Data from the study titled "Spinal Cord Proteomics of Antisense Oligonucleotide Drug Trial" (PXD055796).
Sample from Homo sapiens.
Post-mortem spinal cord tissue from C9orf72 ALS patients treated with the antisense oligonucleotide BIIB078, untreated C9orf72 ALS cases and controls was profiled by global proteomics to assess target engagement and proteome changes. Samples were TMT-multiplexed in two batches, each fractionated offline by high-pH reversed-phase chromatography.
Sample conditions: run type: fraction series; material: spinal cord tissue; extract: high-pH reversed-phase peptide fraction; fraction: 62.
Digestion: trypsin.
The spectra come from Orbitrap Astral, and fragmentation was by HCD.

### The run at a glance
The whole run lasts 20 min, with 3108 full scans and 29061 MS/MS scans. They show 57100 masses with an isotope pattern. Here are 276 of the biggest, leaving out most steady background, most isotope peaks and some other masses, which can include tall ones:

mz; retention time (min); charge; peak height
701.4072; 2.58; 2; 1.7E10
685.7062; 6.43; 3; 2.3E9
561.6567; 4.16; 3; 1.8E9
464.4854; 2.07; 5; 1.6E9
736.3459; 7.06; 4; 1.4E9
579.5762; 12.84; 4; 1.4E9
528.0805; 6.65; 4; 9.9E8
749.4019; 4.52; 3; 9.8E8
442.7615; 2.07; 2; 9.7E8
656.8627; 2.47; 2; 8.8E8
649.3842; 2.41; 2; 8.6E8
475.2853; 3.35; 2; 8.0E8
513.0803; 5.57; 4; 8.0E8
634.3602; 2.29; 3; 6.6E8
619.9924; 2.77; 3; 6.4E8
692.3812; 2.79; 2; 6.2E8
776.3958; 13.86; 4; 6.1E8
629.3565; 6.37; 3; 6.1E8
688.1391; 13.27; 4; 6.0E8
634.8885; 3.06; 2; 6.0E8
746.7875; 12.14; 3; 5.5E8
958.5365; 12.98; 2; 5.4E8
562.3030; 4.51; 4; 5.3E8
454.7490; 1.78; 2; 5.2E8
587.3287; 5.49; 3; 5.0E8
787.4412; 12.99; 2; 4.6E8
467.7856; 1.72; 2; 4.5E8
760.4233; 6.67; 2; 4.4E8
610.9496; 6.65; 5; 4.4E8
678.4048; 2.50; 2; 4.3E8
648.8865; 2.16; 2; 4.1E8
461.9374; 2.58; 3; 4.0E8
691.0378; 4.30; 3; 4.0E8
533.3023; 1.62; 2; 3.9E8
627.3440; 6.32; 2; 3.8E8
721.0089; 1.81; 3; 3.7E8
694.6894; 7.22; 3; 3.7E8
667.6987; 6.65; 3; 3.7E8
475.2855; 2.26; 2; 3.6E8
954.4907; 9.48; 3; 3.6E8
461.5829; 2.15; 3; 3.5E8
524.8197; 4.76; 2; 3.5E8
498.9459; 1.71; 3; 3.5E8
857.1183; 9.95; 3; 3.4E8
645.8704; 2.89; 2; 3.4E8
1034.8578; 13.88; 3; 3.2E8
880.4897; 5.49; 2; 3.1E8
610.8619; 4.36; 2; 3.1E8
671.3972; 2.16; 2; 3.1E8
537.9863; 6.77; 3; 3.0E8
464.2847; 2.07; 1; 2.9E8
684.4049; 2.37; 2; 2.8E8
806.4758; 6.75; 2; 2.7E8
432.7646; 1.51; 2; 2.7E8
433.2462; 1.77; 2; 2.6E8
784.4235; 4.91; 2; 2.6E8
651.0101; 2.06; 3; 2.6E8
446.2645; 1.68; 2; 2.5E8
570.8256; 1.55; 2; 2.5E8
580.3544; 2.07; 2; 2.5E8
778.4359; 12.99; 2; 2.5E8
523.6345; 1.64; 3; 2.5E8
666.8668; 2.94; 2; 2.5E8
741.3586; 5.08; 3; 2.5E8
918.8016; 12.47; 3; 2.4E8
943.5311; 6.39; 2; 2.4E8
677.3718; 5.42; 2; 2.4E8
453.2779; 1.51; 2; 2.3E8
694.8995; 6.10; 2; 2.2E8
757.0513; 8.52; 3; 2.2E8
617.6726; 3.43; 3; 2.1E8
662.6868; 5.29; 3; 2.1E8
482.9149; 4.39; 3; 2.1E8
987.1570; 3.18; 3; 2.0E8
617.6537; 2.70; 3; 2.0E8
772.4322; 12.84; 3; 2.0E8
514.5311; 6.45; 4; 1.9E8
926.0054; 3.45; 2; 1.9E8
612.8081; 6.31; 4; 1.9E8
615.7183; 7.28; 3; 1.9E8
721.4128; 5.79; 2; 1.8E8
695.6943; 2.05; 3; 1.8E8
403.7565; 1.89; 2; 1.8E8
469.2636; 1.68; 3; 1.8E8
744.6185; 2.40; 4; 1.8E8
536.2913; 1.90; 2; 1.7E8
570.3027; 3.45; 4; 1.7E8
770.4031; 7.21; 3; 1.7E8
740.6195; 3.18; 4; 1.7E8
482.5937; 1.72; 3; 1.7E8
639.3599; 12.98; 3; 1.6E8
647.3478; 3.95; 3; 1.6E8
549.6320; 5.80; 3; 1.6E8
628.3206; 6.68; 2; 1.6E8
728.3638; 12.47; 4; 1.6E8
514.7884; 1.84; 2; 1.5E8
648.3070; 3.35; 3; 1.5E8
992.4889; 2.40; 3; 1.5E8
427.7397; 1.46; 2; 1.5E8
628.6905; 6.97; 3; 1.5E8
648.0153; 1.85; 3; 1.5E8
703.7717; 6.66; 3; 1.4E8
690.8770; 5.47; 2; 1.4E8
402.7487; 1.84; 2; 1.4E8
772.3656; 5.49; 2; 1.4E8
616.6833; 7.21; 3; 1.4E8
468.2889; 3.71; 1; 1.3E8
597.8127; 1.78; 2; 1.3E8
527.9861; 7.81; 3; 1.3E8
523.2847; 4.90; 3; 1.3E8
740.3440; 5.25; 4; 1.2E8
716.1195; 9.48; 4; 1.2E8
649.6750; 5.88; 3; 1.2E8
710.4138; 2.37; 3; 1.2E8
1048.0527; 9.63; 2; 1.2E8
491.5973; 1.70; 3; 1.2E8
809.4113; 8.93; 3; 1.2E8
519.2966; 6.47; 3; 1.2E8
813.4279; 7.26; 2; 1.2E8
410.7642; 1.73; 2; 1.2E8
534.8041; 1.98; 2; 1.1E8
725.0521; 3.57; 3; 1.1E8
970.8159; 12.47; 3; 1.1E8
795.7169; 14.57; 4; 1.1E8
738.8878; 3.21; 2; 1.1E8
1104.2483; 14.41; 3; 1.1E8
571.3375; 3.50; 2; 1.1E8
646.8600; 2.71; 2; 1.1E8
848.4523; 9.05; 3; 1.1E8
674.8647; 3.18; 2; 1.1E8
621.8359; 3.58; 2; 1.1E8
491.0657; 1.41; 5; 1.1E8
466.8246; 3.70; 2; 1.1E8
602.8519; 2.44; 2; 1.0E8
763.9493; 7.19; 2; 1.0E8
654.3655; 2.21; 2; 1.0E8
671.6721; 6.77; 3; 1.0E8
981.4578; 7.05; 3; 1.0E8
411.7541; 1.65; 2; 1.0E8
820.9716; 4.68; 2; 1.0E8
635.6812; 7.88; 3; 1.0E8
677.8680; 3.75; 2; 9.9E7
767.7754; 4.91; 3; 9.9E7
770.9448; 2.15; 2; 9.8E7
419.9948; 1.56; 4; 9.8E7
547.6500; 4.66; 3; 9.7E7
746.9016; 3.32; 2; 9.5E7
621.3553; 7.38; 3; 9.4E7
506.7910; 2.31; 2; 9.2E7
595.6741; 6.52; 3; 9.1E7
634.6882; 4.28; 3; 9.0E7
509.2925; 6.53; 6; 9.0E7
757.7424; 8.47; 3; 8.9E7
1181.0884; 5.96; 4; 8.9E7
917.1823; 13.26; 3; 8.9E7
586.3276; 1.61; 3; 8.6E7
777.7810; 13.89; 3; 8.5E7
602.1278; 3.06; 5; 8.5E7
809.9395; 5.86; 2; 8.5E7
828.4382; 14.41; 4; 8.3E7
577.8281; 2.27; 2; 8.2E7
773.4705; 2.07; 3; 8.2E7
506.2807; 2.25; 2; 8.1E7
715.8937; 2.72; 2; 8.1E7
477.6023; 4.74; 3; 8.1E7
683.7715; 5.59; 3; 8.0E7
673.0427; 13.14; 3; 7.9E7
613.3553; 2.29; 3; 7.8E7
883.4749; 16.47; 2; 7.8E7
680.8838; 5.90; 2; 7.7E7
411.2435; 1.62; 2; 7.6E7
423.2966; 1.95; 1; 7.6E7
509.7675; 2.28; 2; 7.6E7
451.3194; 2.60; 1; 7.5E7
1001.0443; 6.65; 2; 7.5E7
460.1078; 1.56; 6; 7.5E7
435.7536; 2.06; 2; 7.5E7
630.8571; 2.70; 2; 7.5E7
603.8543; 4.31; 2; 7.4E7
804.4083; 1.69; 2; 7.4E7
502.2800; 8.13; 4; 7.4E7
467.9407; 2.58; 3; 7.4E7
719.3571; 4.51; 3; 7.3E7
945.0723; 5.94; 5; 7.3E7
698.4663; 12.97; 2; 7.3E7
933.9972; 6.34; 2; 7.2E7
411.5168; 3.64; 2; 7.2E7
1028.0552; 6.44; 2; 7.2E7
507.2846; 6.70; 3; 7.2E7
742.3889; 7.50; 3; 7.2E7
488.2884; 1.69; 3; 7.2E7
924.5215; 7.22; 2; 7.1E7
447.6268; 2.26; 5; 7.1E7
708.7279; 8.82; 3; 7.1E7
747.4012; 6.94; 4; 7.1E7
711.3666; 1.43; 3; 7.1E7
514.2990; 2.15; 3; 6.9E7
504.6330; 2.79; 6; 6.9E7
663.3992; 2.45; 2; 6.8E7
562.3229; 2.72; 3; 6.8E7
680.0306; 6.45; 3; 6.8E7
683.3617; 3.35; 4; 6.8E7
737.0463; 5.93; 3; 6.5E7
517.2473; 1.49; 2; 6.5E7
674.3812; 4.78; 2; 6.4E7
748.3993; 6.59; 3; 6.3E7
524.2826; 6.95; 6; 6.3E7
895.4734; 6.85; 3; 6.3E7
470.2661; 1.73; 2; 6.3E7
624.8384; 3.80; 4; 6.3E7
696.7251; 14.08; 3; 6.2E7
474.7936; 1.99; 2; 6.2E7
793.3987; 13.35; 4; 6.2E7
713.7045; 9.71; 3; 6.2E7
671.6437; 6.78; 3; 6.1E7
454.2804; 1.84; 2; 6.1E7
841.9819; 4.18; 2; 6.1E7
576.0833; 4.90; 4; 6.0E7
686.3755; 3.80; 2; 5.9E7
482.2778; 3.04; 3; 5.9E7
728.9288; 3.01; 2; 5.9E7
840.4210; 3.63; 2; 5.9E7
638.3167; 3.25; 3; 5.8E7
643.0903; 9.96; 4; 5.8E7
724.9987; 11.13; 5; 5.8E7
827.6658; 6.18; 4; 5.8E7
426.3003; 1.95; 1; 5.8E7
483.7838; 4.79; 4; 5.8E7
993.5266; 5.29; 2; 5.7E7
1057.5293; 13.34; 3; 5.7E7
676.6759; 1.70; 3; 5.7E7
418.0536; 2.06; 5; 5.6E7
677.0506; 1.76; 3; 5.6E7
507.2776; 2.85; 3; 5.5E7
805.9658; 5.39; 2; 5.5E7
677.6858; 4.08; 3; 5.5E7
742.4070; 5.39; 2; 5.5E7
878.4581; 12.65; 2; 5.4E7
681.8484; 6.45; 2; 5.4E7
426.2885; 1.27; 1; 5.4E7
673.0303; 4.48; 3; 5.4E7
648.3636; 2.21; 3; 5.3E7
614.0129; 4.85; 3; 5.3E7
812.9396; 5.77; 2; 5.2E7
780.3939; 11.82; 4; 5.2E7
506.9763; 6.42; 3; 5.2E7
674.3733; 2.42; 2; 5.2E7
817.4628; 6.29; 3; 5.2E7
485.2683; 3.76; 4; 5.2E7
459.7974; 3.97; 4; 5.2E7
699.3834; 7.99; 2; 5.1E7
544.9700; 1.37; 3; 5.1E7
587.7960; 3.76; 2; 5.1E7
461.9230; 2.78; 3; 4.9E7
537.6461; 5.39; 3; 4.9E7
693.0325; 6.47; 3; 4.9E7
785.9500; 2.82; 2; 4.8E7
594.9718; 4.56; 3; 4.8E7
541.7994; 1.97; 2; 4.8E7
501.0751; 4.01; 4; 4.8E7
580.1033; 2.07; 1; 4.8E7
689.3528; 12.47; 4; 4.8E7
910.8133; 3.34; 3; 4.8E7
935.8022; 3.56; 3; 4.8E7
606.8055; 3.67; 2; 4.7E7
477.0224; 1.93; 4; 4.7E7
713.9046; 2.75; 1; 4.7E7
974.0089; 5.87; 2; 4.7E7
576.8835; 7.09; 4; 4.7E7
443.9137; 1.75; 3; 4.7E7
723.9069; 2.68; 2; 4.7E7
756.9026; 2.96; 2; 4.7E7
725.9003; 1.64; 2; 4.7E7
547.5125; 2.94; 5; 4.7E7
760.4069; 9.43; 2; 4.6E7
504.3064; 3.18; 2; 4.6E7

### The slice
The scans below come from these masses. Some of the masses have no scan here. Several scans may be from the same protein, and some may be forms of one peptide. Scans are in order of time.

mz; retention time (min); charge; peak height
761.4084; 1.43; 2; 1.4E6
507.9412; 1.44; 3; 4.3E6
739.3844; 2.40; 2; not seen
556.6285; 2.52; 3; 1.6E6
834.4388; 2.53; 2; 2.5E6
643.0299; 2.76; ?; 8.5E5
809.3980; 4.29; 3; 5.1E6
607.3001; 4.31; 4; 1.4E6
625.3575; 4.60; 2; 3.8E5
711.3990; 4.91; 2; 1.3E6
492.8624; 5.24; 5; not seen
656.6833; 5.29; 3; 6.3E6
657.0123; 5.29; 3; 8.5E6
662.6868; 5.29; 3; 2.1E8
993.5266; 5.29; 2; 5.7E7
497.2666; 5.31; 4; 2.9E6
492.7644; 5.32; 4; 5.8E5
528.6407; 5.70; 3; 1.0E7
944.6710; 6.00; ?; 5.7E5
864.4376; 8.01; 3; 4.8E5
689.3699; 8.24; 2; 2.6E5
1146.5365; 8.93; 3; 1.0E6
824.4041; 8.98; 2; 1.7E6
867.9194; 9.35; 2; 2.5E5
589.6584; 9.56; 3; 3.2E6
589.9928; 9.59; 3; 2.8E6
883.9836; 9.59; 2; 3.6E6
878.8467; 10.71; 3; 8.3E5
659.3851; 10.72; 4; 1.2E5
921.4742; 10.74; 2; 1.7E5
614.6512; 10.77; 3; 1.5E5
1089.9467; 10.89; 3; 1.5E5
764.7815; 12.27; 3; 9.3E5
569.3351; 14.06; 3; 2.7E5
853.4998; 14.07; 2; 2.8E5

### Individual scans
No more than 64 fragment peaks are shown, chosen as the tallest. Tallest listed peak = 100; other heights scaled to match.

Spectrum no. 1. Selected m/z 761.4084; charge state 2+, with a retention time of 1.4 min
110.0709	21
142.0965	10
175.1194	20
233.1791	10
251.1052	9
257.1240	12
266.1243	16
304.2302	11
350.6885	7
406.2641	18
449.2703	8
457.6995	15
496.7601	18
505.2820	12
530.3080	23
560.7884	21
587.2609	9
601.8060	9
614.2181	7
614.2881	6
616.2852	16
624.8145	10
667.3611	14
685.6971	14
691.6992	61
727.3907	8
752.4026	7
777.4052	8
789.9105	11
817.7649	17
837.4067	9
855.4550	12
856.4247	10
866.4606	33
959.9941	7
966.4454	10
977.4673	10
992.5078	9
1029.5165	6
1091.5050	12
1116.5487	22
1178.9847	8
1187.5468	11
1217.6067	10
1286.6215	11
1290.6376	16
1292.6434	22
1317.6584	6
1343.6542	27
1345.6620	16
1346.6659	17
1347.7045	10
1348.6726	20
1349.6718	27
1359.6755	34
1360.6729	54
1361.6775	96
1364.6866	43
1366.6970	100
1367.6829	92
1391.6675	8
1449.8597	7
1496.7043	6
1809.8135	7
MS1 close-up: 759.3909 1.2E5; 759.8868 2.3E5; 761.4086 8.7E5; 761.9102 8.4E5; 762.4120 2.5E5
Assignment: (tmtpro)-TSYAQHQQVR
Estimated probability: 0.99
From: Small ribosomal subunit protein eS1 (RPS3A, P61247)
Explained peaks:
866.4606 → y7
530.3080 → y4
1116.5487 → y9
110.0709 → imm H
560.7884 → b7^2+
175.1194 → y1
496.7601 → b6^2+
406.2641 → b1
667.3611 → y5
855.4550 → b5
624.8145 → b8^2+
1347.7045 → b9
992.5078 → b6
727.3907 → b4
752.4026 → parent-H2O^2+
1029.5165 → y8

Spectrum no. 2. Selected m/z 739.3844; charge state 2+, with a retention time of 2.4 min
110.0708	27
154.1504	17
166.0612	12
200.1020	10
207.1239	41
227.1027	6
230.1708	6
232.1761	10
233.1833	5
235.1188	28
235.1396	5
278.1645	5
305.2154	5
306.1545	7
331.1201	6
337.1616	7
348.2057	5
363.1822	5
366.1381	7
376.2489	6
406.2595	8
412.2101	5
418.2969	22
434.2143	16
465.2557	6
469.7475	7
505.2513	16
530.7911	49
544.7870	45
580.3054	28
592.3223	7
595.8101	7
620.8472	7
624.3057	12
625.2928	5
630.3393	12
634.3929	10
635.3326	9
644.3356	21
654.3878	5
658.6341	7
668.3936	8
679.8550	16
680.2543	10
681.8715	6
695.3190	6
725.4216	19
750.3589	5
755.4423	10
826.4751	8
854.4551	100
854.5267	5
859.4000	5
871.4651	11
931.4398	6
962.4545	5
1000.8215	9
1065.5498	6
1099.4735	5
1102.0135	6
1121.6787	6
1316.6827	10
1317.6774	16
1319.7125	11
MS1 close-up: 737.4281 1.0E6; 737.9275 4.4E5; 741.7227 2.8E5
Assignment: (tmtpro)-LYSGEPHAQAT
Estimated probability: 0.99
From: NAC-alpha domain-containing protein 1 (NACAD, O15069)
Explained peaks:
854.4551 → b5
544.7870 → b7^2+
580.3054 → b8^2+
110.0708 → imm H
418.2969 → b1
644.3356 → b9^2+
725.4216 → b4
505.2513 → int(PHAQA)
434.2143 → int(PHAQ)
679.8550 → b10^2+
624.3057 → y6
635.3326 → b9-H2O^2+
668.3936 → b3
337.1616 → int(HAQ)
306.1545 → int(PHA)
305.2154 → intact tag

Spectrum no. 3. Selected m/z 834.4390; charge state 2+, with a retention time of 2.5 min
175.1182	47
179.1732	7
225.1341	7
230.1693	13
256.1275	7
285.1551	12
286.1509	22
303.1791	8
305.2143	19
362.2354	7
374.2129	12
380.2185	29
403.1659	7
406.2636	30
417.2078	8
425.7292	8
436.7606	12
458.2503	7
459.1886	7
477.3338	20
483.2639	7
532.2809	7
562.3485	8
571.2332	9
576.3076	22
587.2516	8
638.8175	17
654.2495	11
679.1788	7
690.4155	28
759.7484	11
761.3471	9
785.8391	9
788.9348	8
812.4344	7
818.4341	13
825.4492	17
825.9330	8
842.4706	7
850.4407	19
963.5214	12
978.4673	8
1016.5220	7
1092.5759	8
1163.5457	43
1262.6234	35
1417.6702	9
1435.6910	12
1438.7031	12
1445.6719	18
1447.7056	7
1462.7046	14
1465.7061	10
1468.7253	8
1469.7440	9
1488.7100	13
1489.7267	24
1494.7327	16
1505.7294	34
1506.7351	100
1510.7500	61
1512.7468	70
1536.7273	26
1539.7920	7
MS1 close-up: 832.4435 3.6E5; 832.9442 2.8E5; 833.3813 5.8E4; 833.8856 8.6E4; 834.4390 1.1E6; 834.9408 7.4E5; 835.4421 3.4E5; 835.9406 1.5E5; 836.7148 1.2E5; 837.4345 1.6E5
Assignment: (tmtpro)-TVGQC(cam)LETTAQR
Estimated probability: 0.99
From: Medium-chain acyl-CoA ligase ACSF2, mitochondrial (ACSF2, Q96CM8)
Explained peaks:
175.1182 → y1
1163.5457 → y10
1262.6234 → y11
406.2636 → b1
690.4155 → b4
576.3076 → y5
286.1509 → y2-NH3
477.3338 → a2
305.2143 → intact tag
850.4407 → b5
825.4492 → parent-H2O^2+
818.4341 → y7
963.5214 → b6
374.2129 → y3
285.1551 → int(VGQ)
1092.5759 → b7
978.4673 → y8
303.1791 → y2
562.3485 → b3
825.9330 → parent-NH3^2+
403.1659 → int(C(cam)LE)

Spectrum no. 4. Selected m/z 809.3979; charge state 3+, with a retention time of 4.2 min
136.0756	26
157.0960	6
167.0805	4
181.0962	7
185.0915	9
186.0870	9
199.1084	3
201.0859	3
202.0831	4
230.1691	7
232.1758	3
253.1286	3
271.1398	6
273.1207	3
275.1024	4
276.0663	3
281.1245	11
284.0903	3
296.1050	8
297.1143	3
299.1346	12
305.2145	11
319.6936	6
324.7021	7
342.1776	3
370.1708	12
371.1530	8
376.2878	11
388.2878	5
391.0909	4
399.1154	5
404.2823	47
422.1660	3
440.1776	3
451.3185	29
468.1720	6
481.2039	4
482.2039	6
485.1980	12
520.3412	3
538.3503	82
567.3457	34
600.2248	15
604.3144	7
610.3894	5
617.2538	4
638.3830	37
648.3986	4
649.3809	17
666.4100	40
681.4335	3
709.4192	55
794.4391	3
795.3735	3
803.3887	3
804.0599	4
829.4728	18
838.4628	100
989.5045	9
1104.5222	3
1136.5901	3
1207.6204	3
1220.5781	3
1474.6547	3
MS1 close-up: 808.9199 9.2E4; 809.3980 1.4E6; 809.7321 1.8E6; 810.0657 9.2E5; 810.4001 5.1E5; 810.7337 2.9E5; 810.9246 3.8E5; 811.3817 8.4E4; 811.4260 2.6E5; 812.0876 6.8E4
Assignment: (tmtpro)-VYAAEPSNADDC(cam)YQSK(tmtpro)
Estimated probability: 0.99
From: Serine racemase (SRR, Q9GZT4)
Explained peaks:
838.4628 → b5
538.3503 → y2
709.4192 → b4
404.2823 → b1
666.4100 → y3
638.3830 → b3
567.3457 → b2
451.3185 → y1
136.0756 → imm Y
829.4728 → y4
649.3809 → y3-NH3
600.2248 → int(PSNADD)
485.1980 → int(PSNAD)
299.1346 → int(PSN)
370.1708 → int(PSNA)
305.2145 → intact tag
281.1245 → int(PSN-H2O)
376.2878 → a1
989.5045 → y5
185.0915 → int(PS)
186.0870 → int(NA)
324.7021 → y3-H2O^2+
157.0960 → int(PS-CO)
610.3894 → a3
648.3986 → y3-H2O
202.0831 → int(SN)
391.0909 → int(DDC(cam))
167.0805 → int(PS-H2O)
520.3412 → y2-H2O
1104.5222 → y6
273.1207 → int(SNA)
201.0859 → int(AE)
803.3887 → parent-H2O^3+
1207.6204 → b9
276.0663 → int(DC(cam))
1474.6547 → y10-NH3
1136.5901 → b8

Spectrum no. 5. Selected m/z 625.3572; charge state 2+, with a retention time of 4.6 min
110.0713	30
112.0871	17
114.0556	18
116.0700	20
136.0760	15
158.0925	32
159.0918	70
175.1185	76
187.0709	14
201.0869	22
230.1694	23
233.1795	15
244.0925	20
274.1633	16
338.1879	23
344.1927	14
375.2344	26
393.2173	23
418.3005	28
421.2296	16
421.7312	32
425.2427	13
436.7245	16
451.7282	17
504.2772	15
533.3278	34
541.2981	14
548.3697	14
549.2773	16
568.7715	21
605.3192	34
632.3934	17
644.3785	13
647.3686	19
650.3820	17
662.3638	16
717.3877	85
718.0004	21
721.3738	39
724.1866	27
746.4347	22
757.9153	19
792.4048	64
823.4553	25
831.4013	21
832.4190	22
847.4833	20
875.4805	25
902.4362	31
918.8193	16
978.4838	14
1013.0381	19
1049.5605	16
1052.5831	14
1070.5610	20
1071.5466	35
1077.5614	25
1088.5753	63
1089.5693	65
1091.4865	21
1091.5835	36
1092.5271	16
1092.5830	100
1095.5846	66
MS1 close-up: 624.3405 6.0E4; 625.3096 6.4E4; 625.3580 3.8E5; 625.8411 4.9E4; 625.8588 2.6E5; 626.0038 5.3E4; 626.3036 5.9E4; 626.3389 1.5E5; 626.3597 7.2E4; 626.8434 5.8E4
Assignment: (tmtpro)-IDVNEISR
Estimated probability: 0.98
From: AarF domain-containing protein kinase 1 (ADCK1, Q86TW2)
Explained peaks:
717.3877 → y6
175.1185 → y1
533.3278 → b2
158.0925 → y1-NH3
418.3005 → b1
375.2344 → y3
875.4805 → b5
746.4347 → b4
832.4190 → y7
847.4833 → a5
632.3934 → b3
112.0871 → imm R-NH3
504.2772 → y4

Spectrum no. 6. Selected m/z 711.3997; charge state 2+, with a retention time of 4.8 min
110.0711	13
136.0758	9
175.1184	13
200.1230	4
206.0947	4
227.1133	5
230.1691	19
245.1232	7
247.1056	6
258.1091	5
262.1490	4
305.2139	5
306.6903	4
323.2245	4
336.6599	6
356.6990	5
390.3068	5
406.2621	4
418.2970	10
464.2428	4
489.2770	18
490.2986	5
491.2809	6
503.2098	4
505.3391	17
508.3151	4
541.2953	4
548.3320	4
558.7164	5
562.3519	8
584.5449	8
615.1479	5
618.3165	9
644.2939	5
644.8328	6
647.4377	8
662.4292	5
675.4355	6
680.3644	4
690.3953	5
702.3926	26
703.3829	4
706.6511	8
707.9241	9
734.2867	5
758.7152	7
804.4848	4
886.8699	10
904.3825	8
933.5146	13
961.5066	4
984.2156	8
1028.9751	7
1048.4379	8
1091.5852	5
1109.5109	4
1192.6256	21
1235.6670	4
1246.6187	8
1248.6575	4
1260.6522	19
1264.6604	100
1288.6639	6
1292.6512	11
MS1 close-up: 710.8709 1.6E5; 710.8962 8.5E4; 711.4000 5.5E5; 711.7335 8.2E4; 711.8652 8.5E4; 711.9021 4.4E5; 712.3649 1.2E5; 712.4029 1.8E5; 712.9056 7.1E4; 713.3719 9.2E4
Assignment: (tmtpro)-LSGIEEQVSR
Estimated probability: 0.99
From: COP9 signalosome complex subunit 7a (COPS7A, Q9UBW8)
Explained peaks:
702.3926 → parent-H2O^2+
489.2770 → y4
505.3391 → b2
933.5146 → b6
175.1184 → y1
418.2970 → b1
618.3165 → y5
647.4377 → a4
562.3519 → b3
245.1232 → y2-NH3
675.4355 → b4
305.2139 → intact tag
390.3068 → a1
804.4848 → b5
262.1490 → y2

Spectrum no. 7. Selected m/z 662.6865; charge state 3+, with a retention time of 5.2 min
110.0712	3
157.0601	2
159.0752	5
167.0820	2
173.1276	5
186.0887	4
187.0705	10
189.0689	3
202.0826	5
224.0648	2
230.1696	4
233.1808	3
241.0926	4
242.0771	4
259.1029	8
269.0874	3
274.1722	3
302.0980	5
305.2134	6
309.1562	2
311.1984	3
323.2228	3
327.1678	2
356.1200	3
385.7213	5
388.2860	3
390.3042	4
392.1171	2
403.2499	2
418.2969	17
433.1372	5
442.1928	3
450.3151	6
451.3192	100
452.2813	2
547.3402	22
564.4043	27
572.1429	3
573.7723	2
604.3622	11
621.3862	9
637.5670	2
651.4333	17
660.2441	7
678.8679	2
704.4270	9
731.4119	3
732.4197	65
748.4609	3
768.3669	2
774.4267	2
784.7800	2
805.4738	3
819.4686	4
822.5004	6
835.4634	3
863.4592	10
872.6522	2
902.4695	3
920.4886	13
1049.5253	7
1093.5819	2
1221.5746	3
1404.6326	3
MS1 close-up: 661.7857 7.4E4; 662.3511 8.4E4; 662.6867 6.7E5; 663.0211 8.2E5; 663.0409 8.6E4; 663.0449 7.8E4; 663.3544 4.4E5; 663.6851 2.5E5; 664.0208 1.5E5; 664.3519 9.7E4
Assignment: (tmtpro)-LEGQMGEDGNSIK(tmtpro)
Estimated probability: 0.99
From: Neural cell adhesion molecule 1 (NCAM1, P13591)
Explained peaks:
451.3192 → y1
732.4197 → b4
564.4043 → y2
547.3402 → b2
418.2969 → b1
651.4333 → y3
920.4886 → b6
604.3622 → b3
863.4592 → b5
187.0705 → int(EG)
704.4270 → a4
259.1029 → int(GNS)
1049.5253 → b7
305.2134 → intact tag
822.5004 → y5
433.1372 → int(MGED)
302.0980 → int(GED)
202.0826 → int(NS)
159.0752 → int(EG-CO)
390.3042 → a1
241.0926 → int(GNS-H2O)
186.0887 → int(GQ)
835.4634 → a5
805.4738 → y5-NH3
1221.5746 → b9
902.4695 → b6-H2O
1404.6326 → b11-H2O
189.0689 → int(MG)

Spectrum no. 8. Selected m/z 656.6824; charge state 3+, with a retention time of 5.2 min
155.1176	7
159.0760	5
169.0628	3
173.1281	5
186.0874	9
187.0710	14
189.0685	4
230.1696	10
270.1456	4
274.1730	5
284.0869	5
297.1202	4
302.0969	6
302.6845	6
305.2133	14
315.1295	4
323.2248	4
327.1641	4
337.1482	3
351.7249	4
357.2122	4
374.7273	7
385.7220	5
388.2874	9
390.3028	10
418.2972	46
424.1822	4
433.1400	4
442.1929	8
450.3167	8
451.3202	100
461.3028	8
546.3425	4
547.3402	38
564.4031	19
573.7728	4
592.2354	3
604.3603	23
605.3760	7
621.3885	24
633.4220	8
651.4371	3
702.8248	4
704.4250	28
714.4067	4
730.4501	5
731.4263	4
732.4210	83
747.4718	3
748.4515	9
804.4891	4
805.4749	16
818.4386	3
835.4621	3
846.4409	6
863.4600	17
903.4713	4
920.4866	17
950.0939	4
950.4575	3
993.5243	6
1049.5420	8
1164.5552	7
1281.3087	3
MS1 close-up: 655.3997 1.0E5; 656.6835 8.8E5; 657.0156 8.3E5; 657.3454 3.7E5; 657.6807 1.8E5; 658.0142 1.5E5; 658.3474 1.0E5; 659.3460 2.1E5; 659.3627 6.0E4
Assignment: (tmtpro)-LEGQMGEDGNS(-h2o)IK(tmtpro)
Estimated probability: 0.50
Also possible: (tmtpro)-LEGQMGED(-h2o)GNSIK(tmtpro), probability 0.30; (tmtpro)-LEGQMGE(-h2o)DGNSIK(tmtpro), probability 0.05; something unlisted, probability 0.15
The site of the modification is ambiguous.
From: Neural cell adhesion molecule 1 (NCAM1, P13591)
Explained peaks (best match):
451.3202 → y1
732.4210 → b4
418.2972 → b1
547.3402 → b2
704.4250 → a4
604.3603 → b3
564.4031 → y2
920.4866 → b6
863.4600 → b5
305.2133 → intact tag
187.0710 → int(EG)
390.3028 → a1
186.0874 → int(GQ)
633.4220 → y3
1164.5552 → b8
846.4409 → b5-NH3
302.0969 → int(GED)
159.0760 → int(EG-CO)
730.4501 → y4-NH3
284.0869 → int(GED-H2O)
714.4067 → b4-H2O
189.0685 → int(MG)
297.1202 → int(EGQ-H2O)
315.1295 → int(EGQ)
804.4891 → y5
433.1400 → int(MGED)
747.4718 → y4
835.4621 → a5

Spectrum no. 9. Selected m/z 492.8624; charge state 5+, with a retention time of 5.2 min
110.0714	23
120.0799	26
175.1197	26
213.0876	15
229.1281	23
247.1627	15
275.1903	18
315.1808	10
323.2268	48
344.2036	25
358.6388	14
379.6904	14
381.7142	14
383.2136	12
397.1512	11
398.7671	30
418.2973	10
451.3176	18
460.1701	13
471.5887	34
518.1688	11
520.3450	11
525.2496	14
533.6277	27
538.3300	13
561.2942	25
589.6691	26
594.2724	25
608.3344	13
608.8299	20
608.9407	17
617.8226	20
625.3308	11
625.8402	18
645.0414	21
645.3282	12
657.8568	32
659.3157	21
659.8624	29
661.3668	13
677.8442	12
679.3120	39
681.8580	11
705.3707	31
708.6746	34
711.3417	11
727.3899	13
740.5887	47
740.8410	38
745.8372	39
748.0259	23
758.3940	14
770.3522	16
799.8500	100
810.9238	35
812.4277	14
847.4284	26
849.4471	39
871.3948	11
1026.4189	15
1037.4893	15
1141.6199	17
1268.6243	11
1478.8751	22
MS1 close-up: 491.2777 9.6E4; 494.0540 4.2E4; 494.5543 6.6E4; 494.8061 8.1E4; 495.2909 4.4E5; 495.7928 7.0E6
Assignment: unidentified

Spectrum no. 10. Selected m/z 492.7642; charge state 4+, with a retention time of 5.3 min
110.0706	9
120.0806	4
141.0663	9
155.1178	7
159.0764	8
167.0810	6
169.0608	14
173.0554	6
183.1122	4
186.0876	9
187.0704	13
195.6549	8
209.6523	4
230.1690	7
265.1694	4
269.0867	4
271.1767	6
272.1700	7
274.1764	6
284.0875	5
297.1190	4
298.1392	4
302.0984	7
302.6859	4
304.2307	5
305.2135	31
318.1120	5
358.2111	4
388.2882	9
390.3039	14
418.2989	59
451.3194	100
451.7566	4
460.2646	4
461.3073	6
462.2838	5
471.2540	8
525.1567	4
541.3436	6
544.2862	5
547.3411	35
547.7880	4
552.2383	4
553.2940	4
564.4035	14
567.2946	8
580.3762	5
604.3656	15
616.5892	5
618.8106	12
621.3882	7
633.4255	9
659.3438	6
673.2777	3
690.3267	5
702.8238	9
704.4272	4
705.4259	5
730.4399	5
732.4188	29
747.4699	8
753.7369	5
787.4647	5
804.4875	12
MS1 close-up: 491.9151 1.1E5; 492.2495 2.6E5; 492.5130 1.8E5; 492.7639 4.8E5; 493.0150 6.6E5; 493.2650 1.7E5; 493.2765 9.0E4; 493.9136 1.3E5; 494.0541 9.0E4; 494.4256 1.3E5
Against scan 7, this peptide measures about 18.01 Da lighter. Recurring here: scan 7's b1, b2, b3, b4, y1 and y2. Moved by the same mass: that scan's y3 to 633.4255, y5 to 804.4875.
Assignment: (tmtpro)-LEGQMGEDGNS(-h2o)IK(tmtpro)
Estimated probability: 0.90
From: Neural cell adhesion molecule 1 (NCAM1, P13591)
Explained peaks:
451.3194 → y1
418.2989 → b1
547.3411 → b2
305.2135 → intact tag
732.4188 → b4
604.3656 → b3
390.3039 → a1
169.0608 → int(EG-H2O)
564.4035 → y2
187.0704 → int(EG)
804.4875 → y5
618.8106 → y9^2+
186.0876 → int(GQ)
633.4255 → y3
747.4699 → y4
159.0764 → int(EG-CO)
302.0984 → int(GED)
155.1178 → int(S(-h2o)I-CO)
173.0554 → int(DG)
284.0875 → int(GED-H2O)
730.4399 → y4-NH3
544.2862 → y8-H2O^2+
787.4647 → y5-NH3
318.1120 → int(MGE)
183.1122 → int(S(-h2o)I)
460.2646 → y6^2+
704.4272 → a4
553.2940 → y8^2+

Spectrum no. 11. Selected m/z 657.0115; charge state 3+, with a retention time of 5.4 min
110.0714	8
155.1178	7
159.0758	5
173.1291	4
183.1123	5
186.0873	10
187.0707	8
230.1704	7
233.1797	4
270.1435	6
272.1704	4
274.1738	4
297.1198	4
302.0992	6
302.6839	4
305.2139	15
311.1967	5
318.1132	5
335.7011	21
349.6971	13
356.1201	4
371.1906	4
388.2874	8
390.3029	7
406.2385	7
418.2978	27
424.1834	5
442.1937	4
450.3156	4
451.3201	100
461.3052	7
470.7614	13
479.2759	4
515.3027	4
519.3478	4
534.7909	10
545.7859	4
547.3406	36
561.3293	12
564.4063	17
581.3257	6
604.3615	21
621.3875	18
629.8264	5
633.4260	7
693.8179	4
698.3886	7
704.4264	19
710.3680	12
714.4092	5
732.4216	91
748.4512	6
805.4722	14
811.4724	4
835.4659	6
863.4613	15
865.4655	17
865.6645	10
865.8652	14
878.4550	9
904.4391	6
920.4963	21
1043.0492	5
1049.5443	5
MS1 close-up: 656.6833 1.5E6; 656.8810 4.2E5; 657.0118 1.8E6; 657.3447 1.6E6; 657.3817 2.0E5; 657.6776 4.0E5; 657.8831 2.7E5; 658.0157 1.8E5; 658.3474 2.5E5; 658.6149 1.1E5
Compared with scan 7, the neutral mass is about 17.03 Da lighter. Shared peaks include scan 7's b1, b2, b3, b4, b5, y1 and y2. Moved by the same mass: that scan's y5 to 805.4722.
Assignment: (tmtpro)-LEGQMGEDGN(-nh3)SIK(tmtpro)
Estimated probability: 0.75
Also possible: something unlisted, probability 0.25
From: Neural cell adhesion molecule 1 (NCAM1, P13591), if the peptide is right
Explained peaks:
451.3201 → y1
732.4216 → b4
547.3406 → b2
418.2978 → b1
604.3615 → b3
704.4264 → a4
564.4063 → y2
305.2139 → intact tag
863.4613 → b5
805.4722 → y5
186.0873 → int(GQ)
187.0707 → int(EG)
390.3029 → a1
633.4260 → y3-H2O
748.4512 → y4
302.0992 → int(GED)
835.4659 → a5
714.4092 → b4-H2O
318.1132 → int(MGE)
159.0758 → int(EG-CO)
519.3478 → a2

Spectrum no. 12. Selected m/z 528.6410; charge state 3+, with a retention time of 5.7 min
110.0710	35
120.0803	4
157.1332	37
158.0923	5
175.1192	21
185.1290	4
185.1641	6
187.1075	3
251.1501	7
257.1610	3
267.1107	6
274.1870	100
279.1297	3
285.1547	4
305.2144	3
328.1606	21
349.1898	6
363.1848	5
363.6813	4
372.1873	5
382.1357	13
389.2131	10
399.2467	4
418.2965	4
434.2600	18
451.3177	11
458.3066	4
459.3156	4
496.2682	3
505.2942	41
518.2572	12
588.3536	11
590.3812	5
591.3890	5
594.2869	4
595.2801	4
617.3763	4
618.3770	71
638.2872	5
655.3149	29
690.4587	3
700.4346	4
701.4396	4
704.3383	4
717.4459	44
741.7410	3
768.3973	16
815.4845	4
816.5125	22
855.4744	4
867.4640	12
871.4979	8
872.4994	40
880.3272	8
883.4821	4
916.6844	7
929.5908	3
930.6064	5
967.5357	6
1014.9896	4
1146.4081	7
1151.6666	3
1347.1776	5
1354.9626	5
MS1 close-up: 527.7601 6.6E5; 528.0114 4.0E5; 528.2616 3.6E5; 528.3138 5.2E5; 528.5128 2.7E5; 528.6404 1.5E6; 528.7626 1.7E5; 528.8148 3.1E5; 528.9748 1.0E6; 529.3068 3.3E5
Assignment: (tmtpro)-EALVVLHEDVR
Estimated probability: 0.99
From: Medium-chain acyl-CoA ligase ACSF2, mitochondrial (ACSF2, Q96CM8)
Explained peaks:
274.1870 → y2
618.3770 → b3
717.4459 → b4
505.2942 → b2
157.1332 → int(AL-CO)
110.0710 → imm H
655.3149 → y5
816.5125 → b5
175.1192 → y1
328.1606 → y5^2+
434.2600 → b1
768.3973 → y6
382.1357 → int(HED)
867.4640 → y7
518.2572 → y4
389.2131 → y3
251.1501 → int(LH)
267.1107 → int(HE)
638.2872 → y5-NH3
372.1873 → y3-NH3
590.3812 → a3
158.0923 → y1-NH3
185.1290 → int(AL)
929.5908 → b6
305.2144 → intact tag
257.1610 → y2-NH3

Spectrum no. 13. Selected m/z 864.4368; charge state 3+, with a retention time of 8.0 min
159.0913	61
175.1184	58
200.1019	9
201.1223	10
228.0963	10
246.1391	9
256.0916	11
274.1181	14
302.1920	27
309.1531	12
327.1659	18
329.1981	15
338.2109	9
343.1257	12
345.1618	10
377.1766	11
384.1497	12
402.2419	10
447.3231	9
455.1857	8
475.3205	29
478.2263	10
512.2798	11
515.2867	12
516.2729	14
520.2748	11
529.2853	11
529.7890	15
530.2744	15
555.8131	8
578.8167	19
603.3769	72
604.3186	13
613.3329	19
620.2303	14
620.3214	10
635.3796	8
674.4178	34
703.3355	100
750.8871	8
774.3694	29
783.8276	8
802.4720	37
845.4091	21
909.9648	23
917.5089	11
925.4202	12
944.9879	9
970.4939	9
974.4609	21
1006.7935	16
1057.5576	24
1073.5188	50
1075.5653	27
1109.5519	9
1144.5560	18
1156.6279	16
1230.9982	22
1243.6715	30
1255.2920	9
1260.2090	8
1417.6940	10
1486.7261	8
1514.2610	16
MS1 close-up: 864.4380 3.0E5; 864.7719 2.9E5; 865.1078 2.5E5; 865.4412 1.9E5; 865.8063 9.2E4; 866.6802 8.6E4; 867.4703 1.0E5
Assignment: (tmtpro)-GLQAQDGTVSWAVEAAPQTSDR
Estimated probability: 0.99
From: NAC-alpha domain-containing protein 1 (NACAD, O15069)
Explained peaks:
703.3355 → y6
603.3769 → b3
159.0913 → imm W
175.1184 → y1
1073.5188 → y10
802.4720 → b5
674.4178 → b4
774.3694 → y7
475.3205 → b2
1075.5653 → b8
1057.5576 → b8-H2O
845.4091 → y8
974.4609 → y9
1144.5560 → y11
327.1659 → int(PQT)
1156.6279 → b9-H2O
274.1181 → int(SW)
309.1531 → int(PQT-H2O)
377.1766 → y3
201.1223 → int(TV)
478.2263 → y4
200.1019 → int(QA)
447.3231 → a2

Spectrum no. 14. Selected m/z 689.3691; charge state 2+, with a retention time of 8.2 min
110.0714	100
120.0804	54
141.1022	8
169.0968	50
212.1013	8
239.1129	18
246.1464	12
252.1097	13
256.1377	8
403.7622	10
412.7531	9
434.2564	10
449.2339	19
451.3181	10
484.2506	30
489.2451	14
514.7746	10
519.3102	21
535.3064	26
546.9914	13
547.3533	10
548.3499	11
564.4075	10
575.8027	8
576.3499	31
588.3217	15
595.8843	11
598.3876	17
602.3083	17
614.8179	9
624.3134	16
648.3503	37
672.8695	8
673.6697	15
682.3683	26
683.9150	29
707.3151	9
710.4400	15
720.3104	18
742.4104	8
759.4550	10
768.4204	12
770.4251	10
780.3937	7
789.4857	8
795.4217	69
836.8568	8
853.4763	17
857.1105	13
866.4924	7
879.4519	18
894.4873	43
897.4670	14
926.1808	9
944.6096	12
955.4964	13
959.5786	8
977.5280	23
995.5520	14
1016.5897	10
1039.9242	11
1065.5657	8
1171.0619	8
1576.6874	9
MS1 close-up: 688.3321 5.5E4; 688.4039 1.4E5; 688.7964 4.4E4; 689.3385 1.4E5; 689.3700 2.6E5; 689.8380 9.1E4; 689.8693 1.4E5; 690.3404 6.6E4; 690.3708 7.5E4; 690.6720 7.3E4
Assignment: (tmtpro)-VDEFVTHNL
Estimated probability: 0.98
From: Alcohol dehydrogenase class-3 (ADH5, P11766)
Explained peaks:
110.0714 → imm H
795.4217 → b4
120.0804 → imm F
894.4873 → b5
648.3503 → b3
484.2506 → y4
977.5280 → b6-H2O
519.3102 → b2
995.5520 → b6
246.1464 → y2
614.8179 → b8-H2O^2+
866.4924 → a5

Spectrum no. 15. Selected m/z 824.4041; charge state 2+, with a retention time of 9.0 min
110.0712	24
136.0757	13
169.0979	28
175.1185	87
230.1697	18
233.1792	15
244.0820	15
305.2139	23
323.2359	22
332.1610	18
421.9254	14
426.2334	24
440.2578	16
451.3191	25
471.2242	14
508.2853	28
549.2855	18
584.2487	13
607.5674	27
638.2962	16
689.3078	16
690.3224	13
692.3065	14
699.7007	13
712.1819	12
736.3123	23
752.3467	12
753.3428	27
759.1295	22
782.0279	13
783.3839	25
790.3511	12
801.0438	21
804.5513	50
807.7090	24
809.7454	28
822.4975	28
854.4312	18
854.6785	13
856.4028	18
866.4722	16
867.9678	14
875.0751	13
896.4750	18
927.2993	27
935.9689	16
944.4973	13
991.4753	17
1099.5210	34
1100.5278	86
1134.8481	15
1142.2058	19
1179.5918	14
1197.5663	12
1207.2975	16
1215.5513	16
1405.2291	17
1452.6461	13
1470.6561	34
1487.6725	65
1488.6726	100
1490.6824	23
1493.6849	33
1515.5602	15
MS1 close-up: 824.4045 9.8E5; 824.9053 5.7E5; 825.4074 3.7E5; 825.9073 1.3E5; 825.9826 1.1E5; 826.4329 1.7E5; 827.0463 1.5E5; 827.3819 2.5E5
Assignment: (tmtpro)-EDFSLPAYMDR
Estimated probability: 0.65
Also possible: something unlisted, probability 0.35
From: Cytochrome c oxidase subunit 4 isoform 1, mitochondrial (COX4I1, P13073), if the peptide is right
Explained peaks:
175.1185 → y1
1099.5210 → y9
783.3839 → b4
305.2139 → intact tag
896.4750 → b5
549.2855 → b2
584.2487 → y4
136.0757 → imm Y
752.3467 → y6

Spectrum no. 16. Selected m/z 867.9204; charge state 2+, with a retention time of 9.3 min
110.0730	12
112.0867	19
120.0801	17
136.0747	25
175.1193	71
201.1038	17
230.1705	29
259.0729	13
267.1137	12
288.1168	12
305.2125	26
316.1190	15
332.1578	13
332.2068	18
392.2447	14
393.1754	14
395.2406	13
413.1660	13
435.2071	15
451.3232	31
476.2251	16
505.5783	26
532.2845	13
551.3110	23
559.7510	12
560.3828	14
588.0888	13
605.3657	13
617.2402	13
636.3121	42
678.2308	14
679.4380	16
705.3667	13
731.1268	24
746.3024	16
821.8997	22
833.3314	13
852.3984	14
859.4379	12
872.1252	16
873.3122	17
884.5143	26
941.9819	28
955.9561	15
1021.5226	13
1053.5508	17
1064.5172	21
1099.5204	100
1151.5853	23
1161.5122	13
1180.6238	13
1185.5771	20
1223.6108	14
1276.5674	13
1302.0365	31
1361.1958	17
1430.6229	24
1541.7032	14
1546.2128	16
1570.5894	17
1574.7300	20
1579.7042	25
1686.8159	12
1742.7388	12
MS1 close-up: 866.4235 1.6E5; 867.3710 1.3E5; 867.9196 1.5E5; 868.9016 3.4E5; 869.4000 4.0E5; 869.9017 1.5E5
Assignment: (tmtpro)-SEDFSLPAYMDR
Estimated probability: 0.90
From: Cytochrome c oxidase subunit 4 isoform 1, mitochondrial (COX4I1, P13073)
Explained peaks:
1099.5204 → y9
175.1193 → y1
636.3121 → b3
305.2125 → intact tag
136.0747 → imm Y
1151.5853 → b8
112.0867 → imm R-NH3
120.0801 → imm F
392.2447 → b1
852.3984 → b5-H2O
332.1578 → int(PAY)

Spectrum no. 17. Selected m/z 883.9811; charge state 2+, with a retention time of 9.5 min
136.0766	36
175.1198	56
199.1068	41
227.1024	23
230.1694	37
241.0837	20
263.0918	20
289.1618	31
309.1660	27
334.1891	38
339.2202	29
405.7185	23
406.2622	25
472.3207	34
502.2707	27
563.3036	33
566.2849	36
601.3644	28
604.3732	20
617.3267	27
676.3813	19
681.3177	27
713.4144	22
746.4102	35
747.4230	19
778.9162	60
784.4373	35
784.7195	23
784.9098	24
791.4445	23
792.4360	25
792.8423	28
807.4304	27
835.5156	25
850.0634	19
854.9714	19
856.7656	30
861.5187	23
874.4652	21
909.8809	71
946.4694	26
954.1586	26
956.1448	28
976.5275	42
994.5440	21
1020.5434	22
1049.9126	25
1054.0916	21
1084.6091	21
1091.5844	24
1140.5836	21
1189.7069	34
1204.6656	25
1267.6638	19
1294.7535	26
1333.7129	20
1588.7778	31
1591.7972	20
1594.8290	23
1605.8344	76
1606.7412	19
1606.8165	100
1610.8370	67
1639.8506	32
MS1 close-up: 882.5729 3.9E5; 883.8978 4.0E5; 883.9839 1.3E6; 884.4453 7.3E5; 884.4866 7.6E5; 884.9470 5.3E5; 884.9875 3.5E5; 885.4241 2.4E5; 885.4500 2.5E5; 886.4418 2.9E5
Assignment: (tmtpro)-EELAQQYEAILR
Estimated probability: 0.99
From: Synaptic vesicle glycoprotein 2A (SV2A, Q7L0J3)
Explained peaks:
175.1198 → y1
136.0766 → imm Y
746.4102 → y6-H2O
472.3207 → y4
563.3036 → b2
601.3644 → y5
502.2707 → y8-NH3^2+
1204.6656 → y10
406.2622 → a1
1091.5844 → y9
1020.5434 → y8
874.4652 → y7-H2O
1333.7129 → y11
747.4230 → b4
676.3813 → b3

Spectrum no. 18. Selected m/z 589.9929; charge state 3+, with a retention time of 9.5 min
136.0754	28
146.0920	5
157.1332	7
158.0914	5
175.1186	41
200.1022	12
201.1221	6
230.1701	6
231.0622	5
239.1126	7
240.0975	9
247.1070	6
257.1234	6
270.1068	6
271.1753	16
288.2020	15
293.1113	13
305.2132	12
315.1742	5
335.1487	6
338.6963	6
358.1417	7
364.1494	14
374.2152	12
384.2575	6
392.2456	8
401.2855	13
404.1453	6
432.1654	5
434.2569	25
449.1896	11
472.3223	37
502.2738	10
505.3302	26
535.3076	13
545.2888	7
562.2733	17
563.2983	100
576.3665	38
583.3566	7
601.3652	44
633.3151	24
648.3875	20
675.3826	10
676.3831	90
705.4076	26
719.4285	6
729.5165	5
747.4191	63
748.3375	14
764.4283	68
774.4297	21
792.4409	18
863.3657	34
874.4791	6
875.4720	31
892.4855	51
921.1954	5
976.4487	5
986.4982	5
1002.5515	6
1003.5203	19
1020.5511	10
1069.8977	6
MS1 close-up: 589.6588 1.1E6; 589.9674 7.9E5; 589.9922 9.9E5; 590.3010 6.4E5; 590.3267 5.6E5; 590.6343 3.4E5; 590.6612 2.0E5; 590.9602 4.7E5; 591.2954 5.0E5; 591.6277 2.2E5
Assignment: (tmtpro)-EELAQQYEAILR selected as M+1
Estimated probability: 0.99
From: Synaptic vesicle glycoprotein 2A (SV2A, Q7L0J3)
Explained peaks:
563.2983 → b2
676.3831 → b3
764.4283 → y6
747.4191 → b4
892.4855 → y7
601.3652 → y5
175.1186 → y1
472.3223 → y4
875.4720 → b5
136.0754 → imm Y
434.2569 → b1
648.3875 → a3
271.1753 → y2-NH3
288.2020 → y2
364.1494 → int(YEA)
401.2855 → y3
293.1113 → int(YE)
535.3076 → a2
200.1022 → int(AQ)
305.2132 → intact tag
1020.5511 → y8
583.3566 → y5-H2O
545.2888 → b2-H2O
384.2575 → y3-NH3
874.4791 → y7-H2O
257.1234 → int(QQ)
719.4285 → a4
158.0914 → y1-NH3

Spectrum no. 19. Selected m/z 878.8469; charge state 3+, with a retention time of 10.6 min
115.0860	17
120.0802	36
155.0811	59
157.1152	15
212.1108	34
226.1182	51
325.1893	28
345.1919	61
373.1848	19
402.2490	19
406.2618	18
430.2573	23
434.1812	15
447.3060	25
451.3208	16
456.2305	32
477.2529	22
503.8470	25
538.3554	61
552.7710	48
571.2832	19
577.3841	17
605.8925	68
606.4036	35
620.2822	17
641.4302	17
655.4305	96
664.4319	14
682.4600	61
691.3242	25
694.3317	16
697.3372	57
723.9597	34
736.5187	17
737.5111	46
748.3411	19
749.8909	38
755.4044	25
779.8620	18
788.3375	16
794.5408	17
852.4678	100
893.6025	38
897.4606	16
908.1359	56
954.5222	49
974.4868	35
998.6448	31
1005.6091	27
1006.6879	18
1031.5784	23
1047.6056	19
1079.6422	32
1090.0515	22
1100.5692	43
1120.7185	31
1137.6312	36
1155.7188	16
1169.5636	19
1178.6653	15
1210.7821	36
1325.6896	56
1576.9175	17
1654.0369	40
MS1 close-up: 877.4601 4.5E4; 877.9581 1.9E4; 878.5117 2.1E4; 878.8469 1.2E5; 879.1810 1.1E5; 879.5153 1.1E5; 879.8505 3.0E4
Assignment: (tmtpro)-K(tmtpro)GVLFGVPGAFTPGC(cam)SK(tmtpro)
Estimated probability: 0.99
From: Peroxiredoxin-5, mitochondrial (PRDX5, P30044)
Explained peaks:
852.4678 → y5
655.4305 → b7^2+
605.8925 → b6^2+
538.3554 → y2
1325.6896 → y10
226.1182 → int(PGA)
737.5111 → b1
1100.5692 → y7
893.6025 → b3
1210.7821 → b6
120.0802 → imm F
723.9597 → b9-NH3^2+
325.1893 → int(VPGA)
503.8470 → b4^2+
447.3060 → b3^2+
755.4044 → y4
477.2529 → y6^2+
373.1848 → int(PGAF)
1006.6879 → b4
794.5408 → b2
577.3841 → b5^2+
451.3208 → y1

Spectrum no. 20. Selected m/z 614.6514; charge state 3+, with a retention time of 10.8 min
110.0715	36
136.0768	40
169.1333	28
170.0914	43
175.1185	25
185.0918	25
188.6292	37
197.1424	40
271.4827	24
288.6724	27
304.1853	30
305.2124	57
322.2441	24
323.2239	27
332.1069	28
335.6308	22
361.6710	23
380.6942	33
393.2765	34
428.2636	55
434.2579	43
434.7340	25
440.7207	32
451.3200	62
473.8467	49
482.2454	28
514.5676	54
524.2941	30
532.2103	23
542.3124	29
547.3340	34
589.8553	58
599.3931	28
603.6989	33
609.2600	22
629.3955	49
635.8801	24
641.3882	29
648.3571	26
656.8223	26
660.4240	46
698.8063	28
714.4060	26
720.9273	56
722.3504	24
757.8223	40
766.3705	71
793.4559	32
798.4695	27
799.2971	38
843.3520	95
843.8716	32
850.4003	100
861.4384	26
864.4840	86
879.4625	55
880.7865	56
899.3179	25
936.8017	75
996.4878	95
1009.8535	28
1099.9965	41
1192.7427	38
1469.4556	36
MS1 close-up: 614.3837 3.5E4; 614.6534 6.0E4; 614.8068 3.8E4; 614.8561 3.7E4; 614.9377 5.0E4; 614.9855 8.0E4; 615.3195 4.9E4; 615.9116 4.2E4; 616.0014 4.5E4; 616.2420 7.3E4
Assignment: (tmtpro)-AC(cam)ADAGLLDESFLR
Estimated probability: 0.90
From: Ubiquitin conjugation factor E4 B (UBE4B, O95155)
Explained peaks:
850.4003 → b6
766.3705 → y6
305.2124 → intact tag
879.4625 → y7
861.4384 → y7-H2O
175.1185 → y1
722.3504 → b4

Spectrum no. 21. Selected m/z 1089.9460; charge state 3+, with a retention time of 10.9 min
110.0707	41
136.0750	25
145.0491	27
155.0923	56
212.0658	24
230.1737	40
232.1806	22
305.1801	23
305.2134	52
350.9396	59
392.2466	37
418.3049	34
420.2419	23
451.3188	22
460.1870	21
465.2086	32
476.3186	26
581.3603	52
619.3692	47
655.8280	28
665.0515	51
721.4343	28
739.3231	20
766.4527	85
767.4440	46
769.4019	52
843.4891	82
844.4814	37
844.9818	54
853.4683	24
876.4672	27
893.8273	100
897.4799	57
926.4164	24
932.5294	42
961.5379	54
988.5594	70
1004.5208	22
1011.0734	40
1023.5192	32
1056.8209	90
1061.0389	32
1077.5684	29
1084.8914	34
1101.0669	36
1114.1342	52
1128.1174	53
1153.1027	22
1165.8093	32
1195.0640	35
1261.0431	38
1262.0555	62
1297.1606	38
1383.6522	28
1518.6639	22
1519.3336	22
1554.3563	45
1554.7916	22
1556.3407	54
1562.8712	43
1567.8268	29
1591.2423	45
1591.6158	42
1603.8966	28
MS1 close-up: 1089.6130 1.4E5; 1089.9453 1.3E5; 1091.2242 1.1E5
Assignment: (tmtpro)-IYWGTATTGK(tmtpro)PHVAYFVPMSK(tmtpro) selected as M+1
Estimated probability: 0.90
From: Tyrosine--tRNA ligase, cytoplasmic (YARS1, P54577)
Explained peaks:
766.4527 → y4
844.9818 → b10^2+ iso1
961.5379 → b12^2+
1128.1174 → b15^2+
305.2134 → intact tag
581.3603 → b2
767.4440 → b3
110.0707 → imm H
1011.0734 → b13^2+
844.4814 → b10^2+
418.3049 → b1
136.0750 → imm Y
451.3188 → y1

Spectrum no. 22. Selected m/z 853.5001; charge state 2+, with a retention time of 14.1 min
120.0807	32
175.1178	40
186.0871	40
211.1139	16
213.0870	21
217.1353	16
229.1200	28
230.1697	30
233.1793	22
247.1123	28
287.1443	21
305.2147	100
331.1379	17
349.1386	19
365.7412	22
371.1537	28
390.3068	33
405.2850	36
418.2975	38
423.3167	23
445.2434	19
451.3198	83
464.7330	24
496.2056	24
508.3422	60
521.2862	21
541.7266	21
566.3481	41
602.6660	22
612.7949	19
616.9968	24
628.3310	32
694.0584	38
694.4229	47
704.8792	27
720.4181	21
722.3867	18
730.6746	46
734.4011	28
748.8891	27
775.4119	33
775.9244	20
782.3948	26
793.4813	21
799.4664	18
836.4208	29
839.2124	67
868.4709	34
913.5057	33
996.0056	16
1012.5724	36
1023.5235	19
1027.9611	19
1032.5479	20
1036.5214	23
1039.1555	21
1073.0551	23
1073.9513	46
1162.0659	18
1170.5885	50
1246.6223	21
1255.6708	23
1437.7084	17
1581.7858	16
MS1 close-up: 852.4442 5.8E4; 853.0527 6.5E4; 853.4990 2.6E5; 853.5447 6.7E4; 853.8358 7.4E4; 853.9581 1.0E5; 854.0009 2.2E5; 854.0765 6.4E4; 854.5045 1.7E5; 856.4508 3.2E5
Assignment: (tmtpro)-IFSFNVWGK(tmtpro)
Estimated probability: 0.99
From: B-cell receptor-associated protein 29 (BCAP29, Q9UHQ4)
Explained peaks:
305.2147 → intact tag
451.3198 → y1
508.3422 → y2
694.4229 → y3
418.2975 → b1
1012.5724 → b6
390.3068 → a1
913.5057 → b5
120.0807 → imm F
1255.6708 → b8
793.4813 → y4
799.4664 → b4

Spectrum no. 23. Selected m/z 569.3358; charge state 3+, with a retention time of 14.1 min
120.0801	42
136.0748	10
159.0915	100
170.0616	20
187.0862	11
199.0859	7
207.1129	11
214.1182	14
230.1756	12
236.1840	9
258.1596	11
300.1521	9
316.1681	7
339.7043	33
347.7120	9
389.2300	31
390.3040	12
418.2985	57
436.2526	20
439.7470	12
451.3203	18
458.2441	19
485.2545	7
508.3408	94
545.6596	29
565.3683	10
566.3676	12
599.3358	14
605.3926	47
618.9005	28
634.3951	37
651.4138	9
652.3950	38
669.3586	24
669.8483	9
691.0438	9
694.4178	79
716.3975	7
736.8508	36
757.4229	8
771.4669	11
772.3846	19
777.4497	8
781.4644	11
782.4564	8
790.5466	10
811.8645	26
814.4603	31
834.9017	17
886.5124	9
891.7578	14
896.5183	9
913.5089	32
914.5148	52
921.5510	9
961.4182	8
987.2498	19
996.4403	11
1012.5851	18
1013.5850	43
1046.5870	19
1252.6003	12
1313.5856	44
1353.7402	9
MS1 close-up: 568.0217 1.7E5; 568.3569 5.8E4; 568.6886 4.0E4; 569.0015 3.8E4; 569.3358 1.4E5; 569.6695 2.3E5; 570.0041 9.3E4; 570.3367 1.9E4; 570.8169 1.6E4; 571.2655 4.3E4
Same neutral mass as scan 22, at another charge and at about the same time. Shared peaks include that scan's b1, b5, b6, y1, y2 and y3.
Assignment: (tmtpro)-IFSFNVWGK(tmtpro)
Estimated probability: 0.99
From: B-cell receptor-associated protein 29 (BCAP29, Q9UHQ4)
Explained peaks:
159.0915 → imm W
508.3408 → y2
694.4178 → y3
418.2985 → b1
120.0801 → imm F
652.3950 → b3
634.3951 → b3-H2O
913.5089 → b5
1012.5851 → b6
451.3203 → y1
390.3040 → a1
781.4644 → b4-H2O
565.3683 → b2
347.7120 → y3^2+

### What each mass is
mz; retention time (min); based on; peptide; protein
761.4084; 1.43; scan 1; (tmtpro)-TSYAQHQQVR; RPS3A
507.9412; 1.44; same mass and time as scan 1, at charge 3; (tmtpro)-TSYAQHQQVR; RPS3A
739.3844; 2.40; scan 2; (tmtpro)-LYSGEPHAQAT; NACAD
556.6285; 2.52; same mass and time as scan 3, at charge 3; (tmtpro)-TVGQC(cam)LETTAQR; ACSF2
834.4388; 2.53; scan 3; (tmtpro)-TVGQC(cam)LETTAQR; ACSF2
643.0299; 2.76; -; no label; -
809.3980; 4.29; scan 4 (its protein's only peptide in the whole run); (tmtpro)-VYAAEPSNADDC(cam)YQSK(tmtpro); SRR (rests on one peptide)
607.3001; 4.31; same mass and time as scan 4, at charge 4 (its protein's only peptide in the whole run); (tmtpro)-VYAAEPSNADDC(cam)YQSK(tmtpro); SRR (rests on one peptide)
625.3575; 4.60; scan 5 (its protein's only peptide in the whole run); (tmtpro)-IDVNEISR; ADCK1 (rests on one peptide)
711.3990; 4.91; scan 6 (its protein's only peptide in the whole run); (tmtpro)-LSGIEEQVSR; COPS7A (rests on one peptide)
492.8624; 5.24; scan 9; no label; -
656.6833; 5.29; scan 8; (tmtpro)-LEGQMGEDGNS(-h2o)IK(tmtpro) (site uncertain); NCAM1
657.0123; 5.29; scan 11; (tmtpro)-LEGQMGEDGN(-nh3)SIK(tmtpro) (uncertain); NCAM1, if the peptide is right
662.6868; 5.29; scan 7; (tmtpro)-LEGQMGEDGNSIK(tmtpro); NCAM1
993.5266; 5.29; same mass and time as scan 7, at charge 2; (tmtpro)-LEGQMGEDGNSIK(tmtpro); NCAM1
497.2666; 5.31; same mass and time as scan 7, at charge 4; (tmtpro)-LEGQMGEDGNSIK(tmtpro); NCAM1
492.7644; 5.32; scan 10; (tmtpro)-LEGQMGEDGNS(-h2o)IK(tmtpro); NCAM1
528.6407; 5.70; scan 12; (tmtpro)-EALVVLHEDVR; ACSF2
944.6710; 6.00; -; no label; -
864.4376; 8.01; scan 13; (tmtpro)-GLQAQDGTVSWAVEAAPQTSDR; NACAD
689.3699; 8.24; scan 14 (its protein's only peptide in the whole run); (tmtpro)-VDEFVTHNL; ADH5 (rests on one peptide)
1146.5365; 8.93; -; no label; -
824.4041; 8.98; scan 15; (tmtpro)-EDFSLPAYMDR (uncertain); COX4I1, if the peptide is right
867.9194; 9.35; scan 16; (tmtpro)-SEDFSLPAYMDR; COX4I1
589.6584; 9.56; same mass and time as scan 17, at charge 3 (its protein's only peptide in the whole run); (tmtpro)-EELAQQYEAILR; SV2A (rests on one peptide)
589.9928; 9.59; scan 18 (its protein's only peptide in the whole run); (tmtpro)-EELAQQYEAILR selected as M+1; SV2A (rests on one peptide)
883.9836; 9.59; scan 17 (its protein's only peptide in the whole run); (tmtpro)-EELAQQYEAILR; SV2A (rests on one peptide)
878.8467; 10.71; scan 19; (tmtpro)-K(tmtpro)GVLFGVPGAFTPGC(cam)SK(tmtpro); PRDX5
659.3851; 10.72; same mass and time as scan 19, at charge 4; (tmtpro)-K(tmtpro)GVLFGVPGAFTPGC(cam)SK(tmtpro); PRDX5
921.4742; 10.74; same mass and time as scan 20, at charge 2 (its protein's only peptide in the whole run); (tmtpro)-AC(cam)ADAGLLDESFLR; UBE4B (rests on one peptide)
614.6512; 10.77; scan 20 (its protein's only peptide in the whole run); (tmtpro)-AC(cam)ADAGLLDESFLR; UBE4B (rests on one peptide)
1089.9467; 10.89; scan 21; (tmtpro)-IYWGTATTGK(tmtpro)PHVAYFVPMSK(tmtpro) selected as M+1; YARS1
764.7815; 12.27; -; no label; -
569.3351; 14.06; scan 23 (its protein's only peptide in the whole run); (tmtpro)-IFSFNVWGK(tmtpro); BCAP29 (rests on one peptide)
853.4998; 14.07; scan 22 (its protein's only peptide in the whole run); (tmtpro)-IFSFNVWGK(tmtpro); BCAP29 (rests on one peptide)

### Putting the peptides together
- Scans 2 and 13: 2 peptides of NAC-alpha domain-containing protein 1 (NACAD, O15069). These scans cover residues 404-414 and 433-454 of its 1562 residues.
- Scans 3 and 12: 2 peptides of Medium-chain acyl-CoA ligase ACSF2, mitochondrial (ACSF2, Q96CM8). These scans cover residues 73-84 and 89-99 of its 615 residues.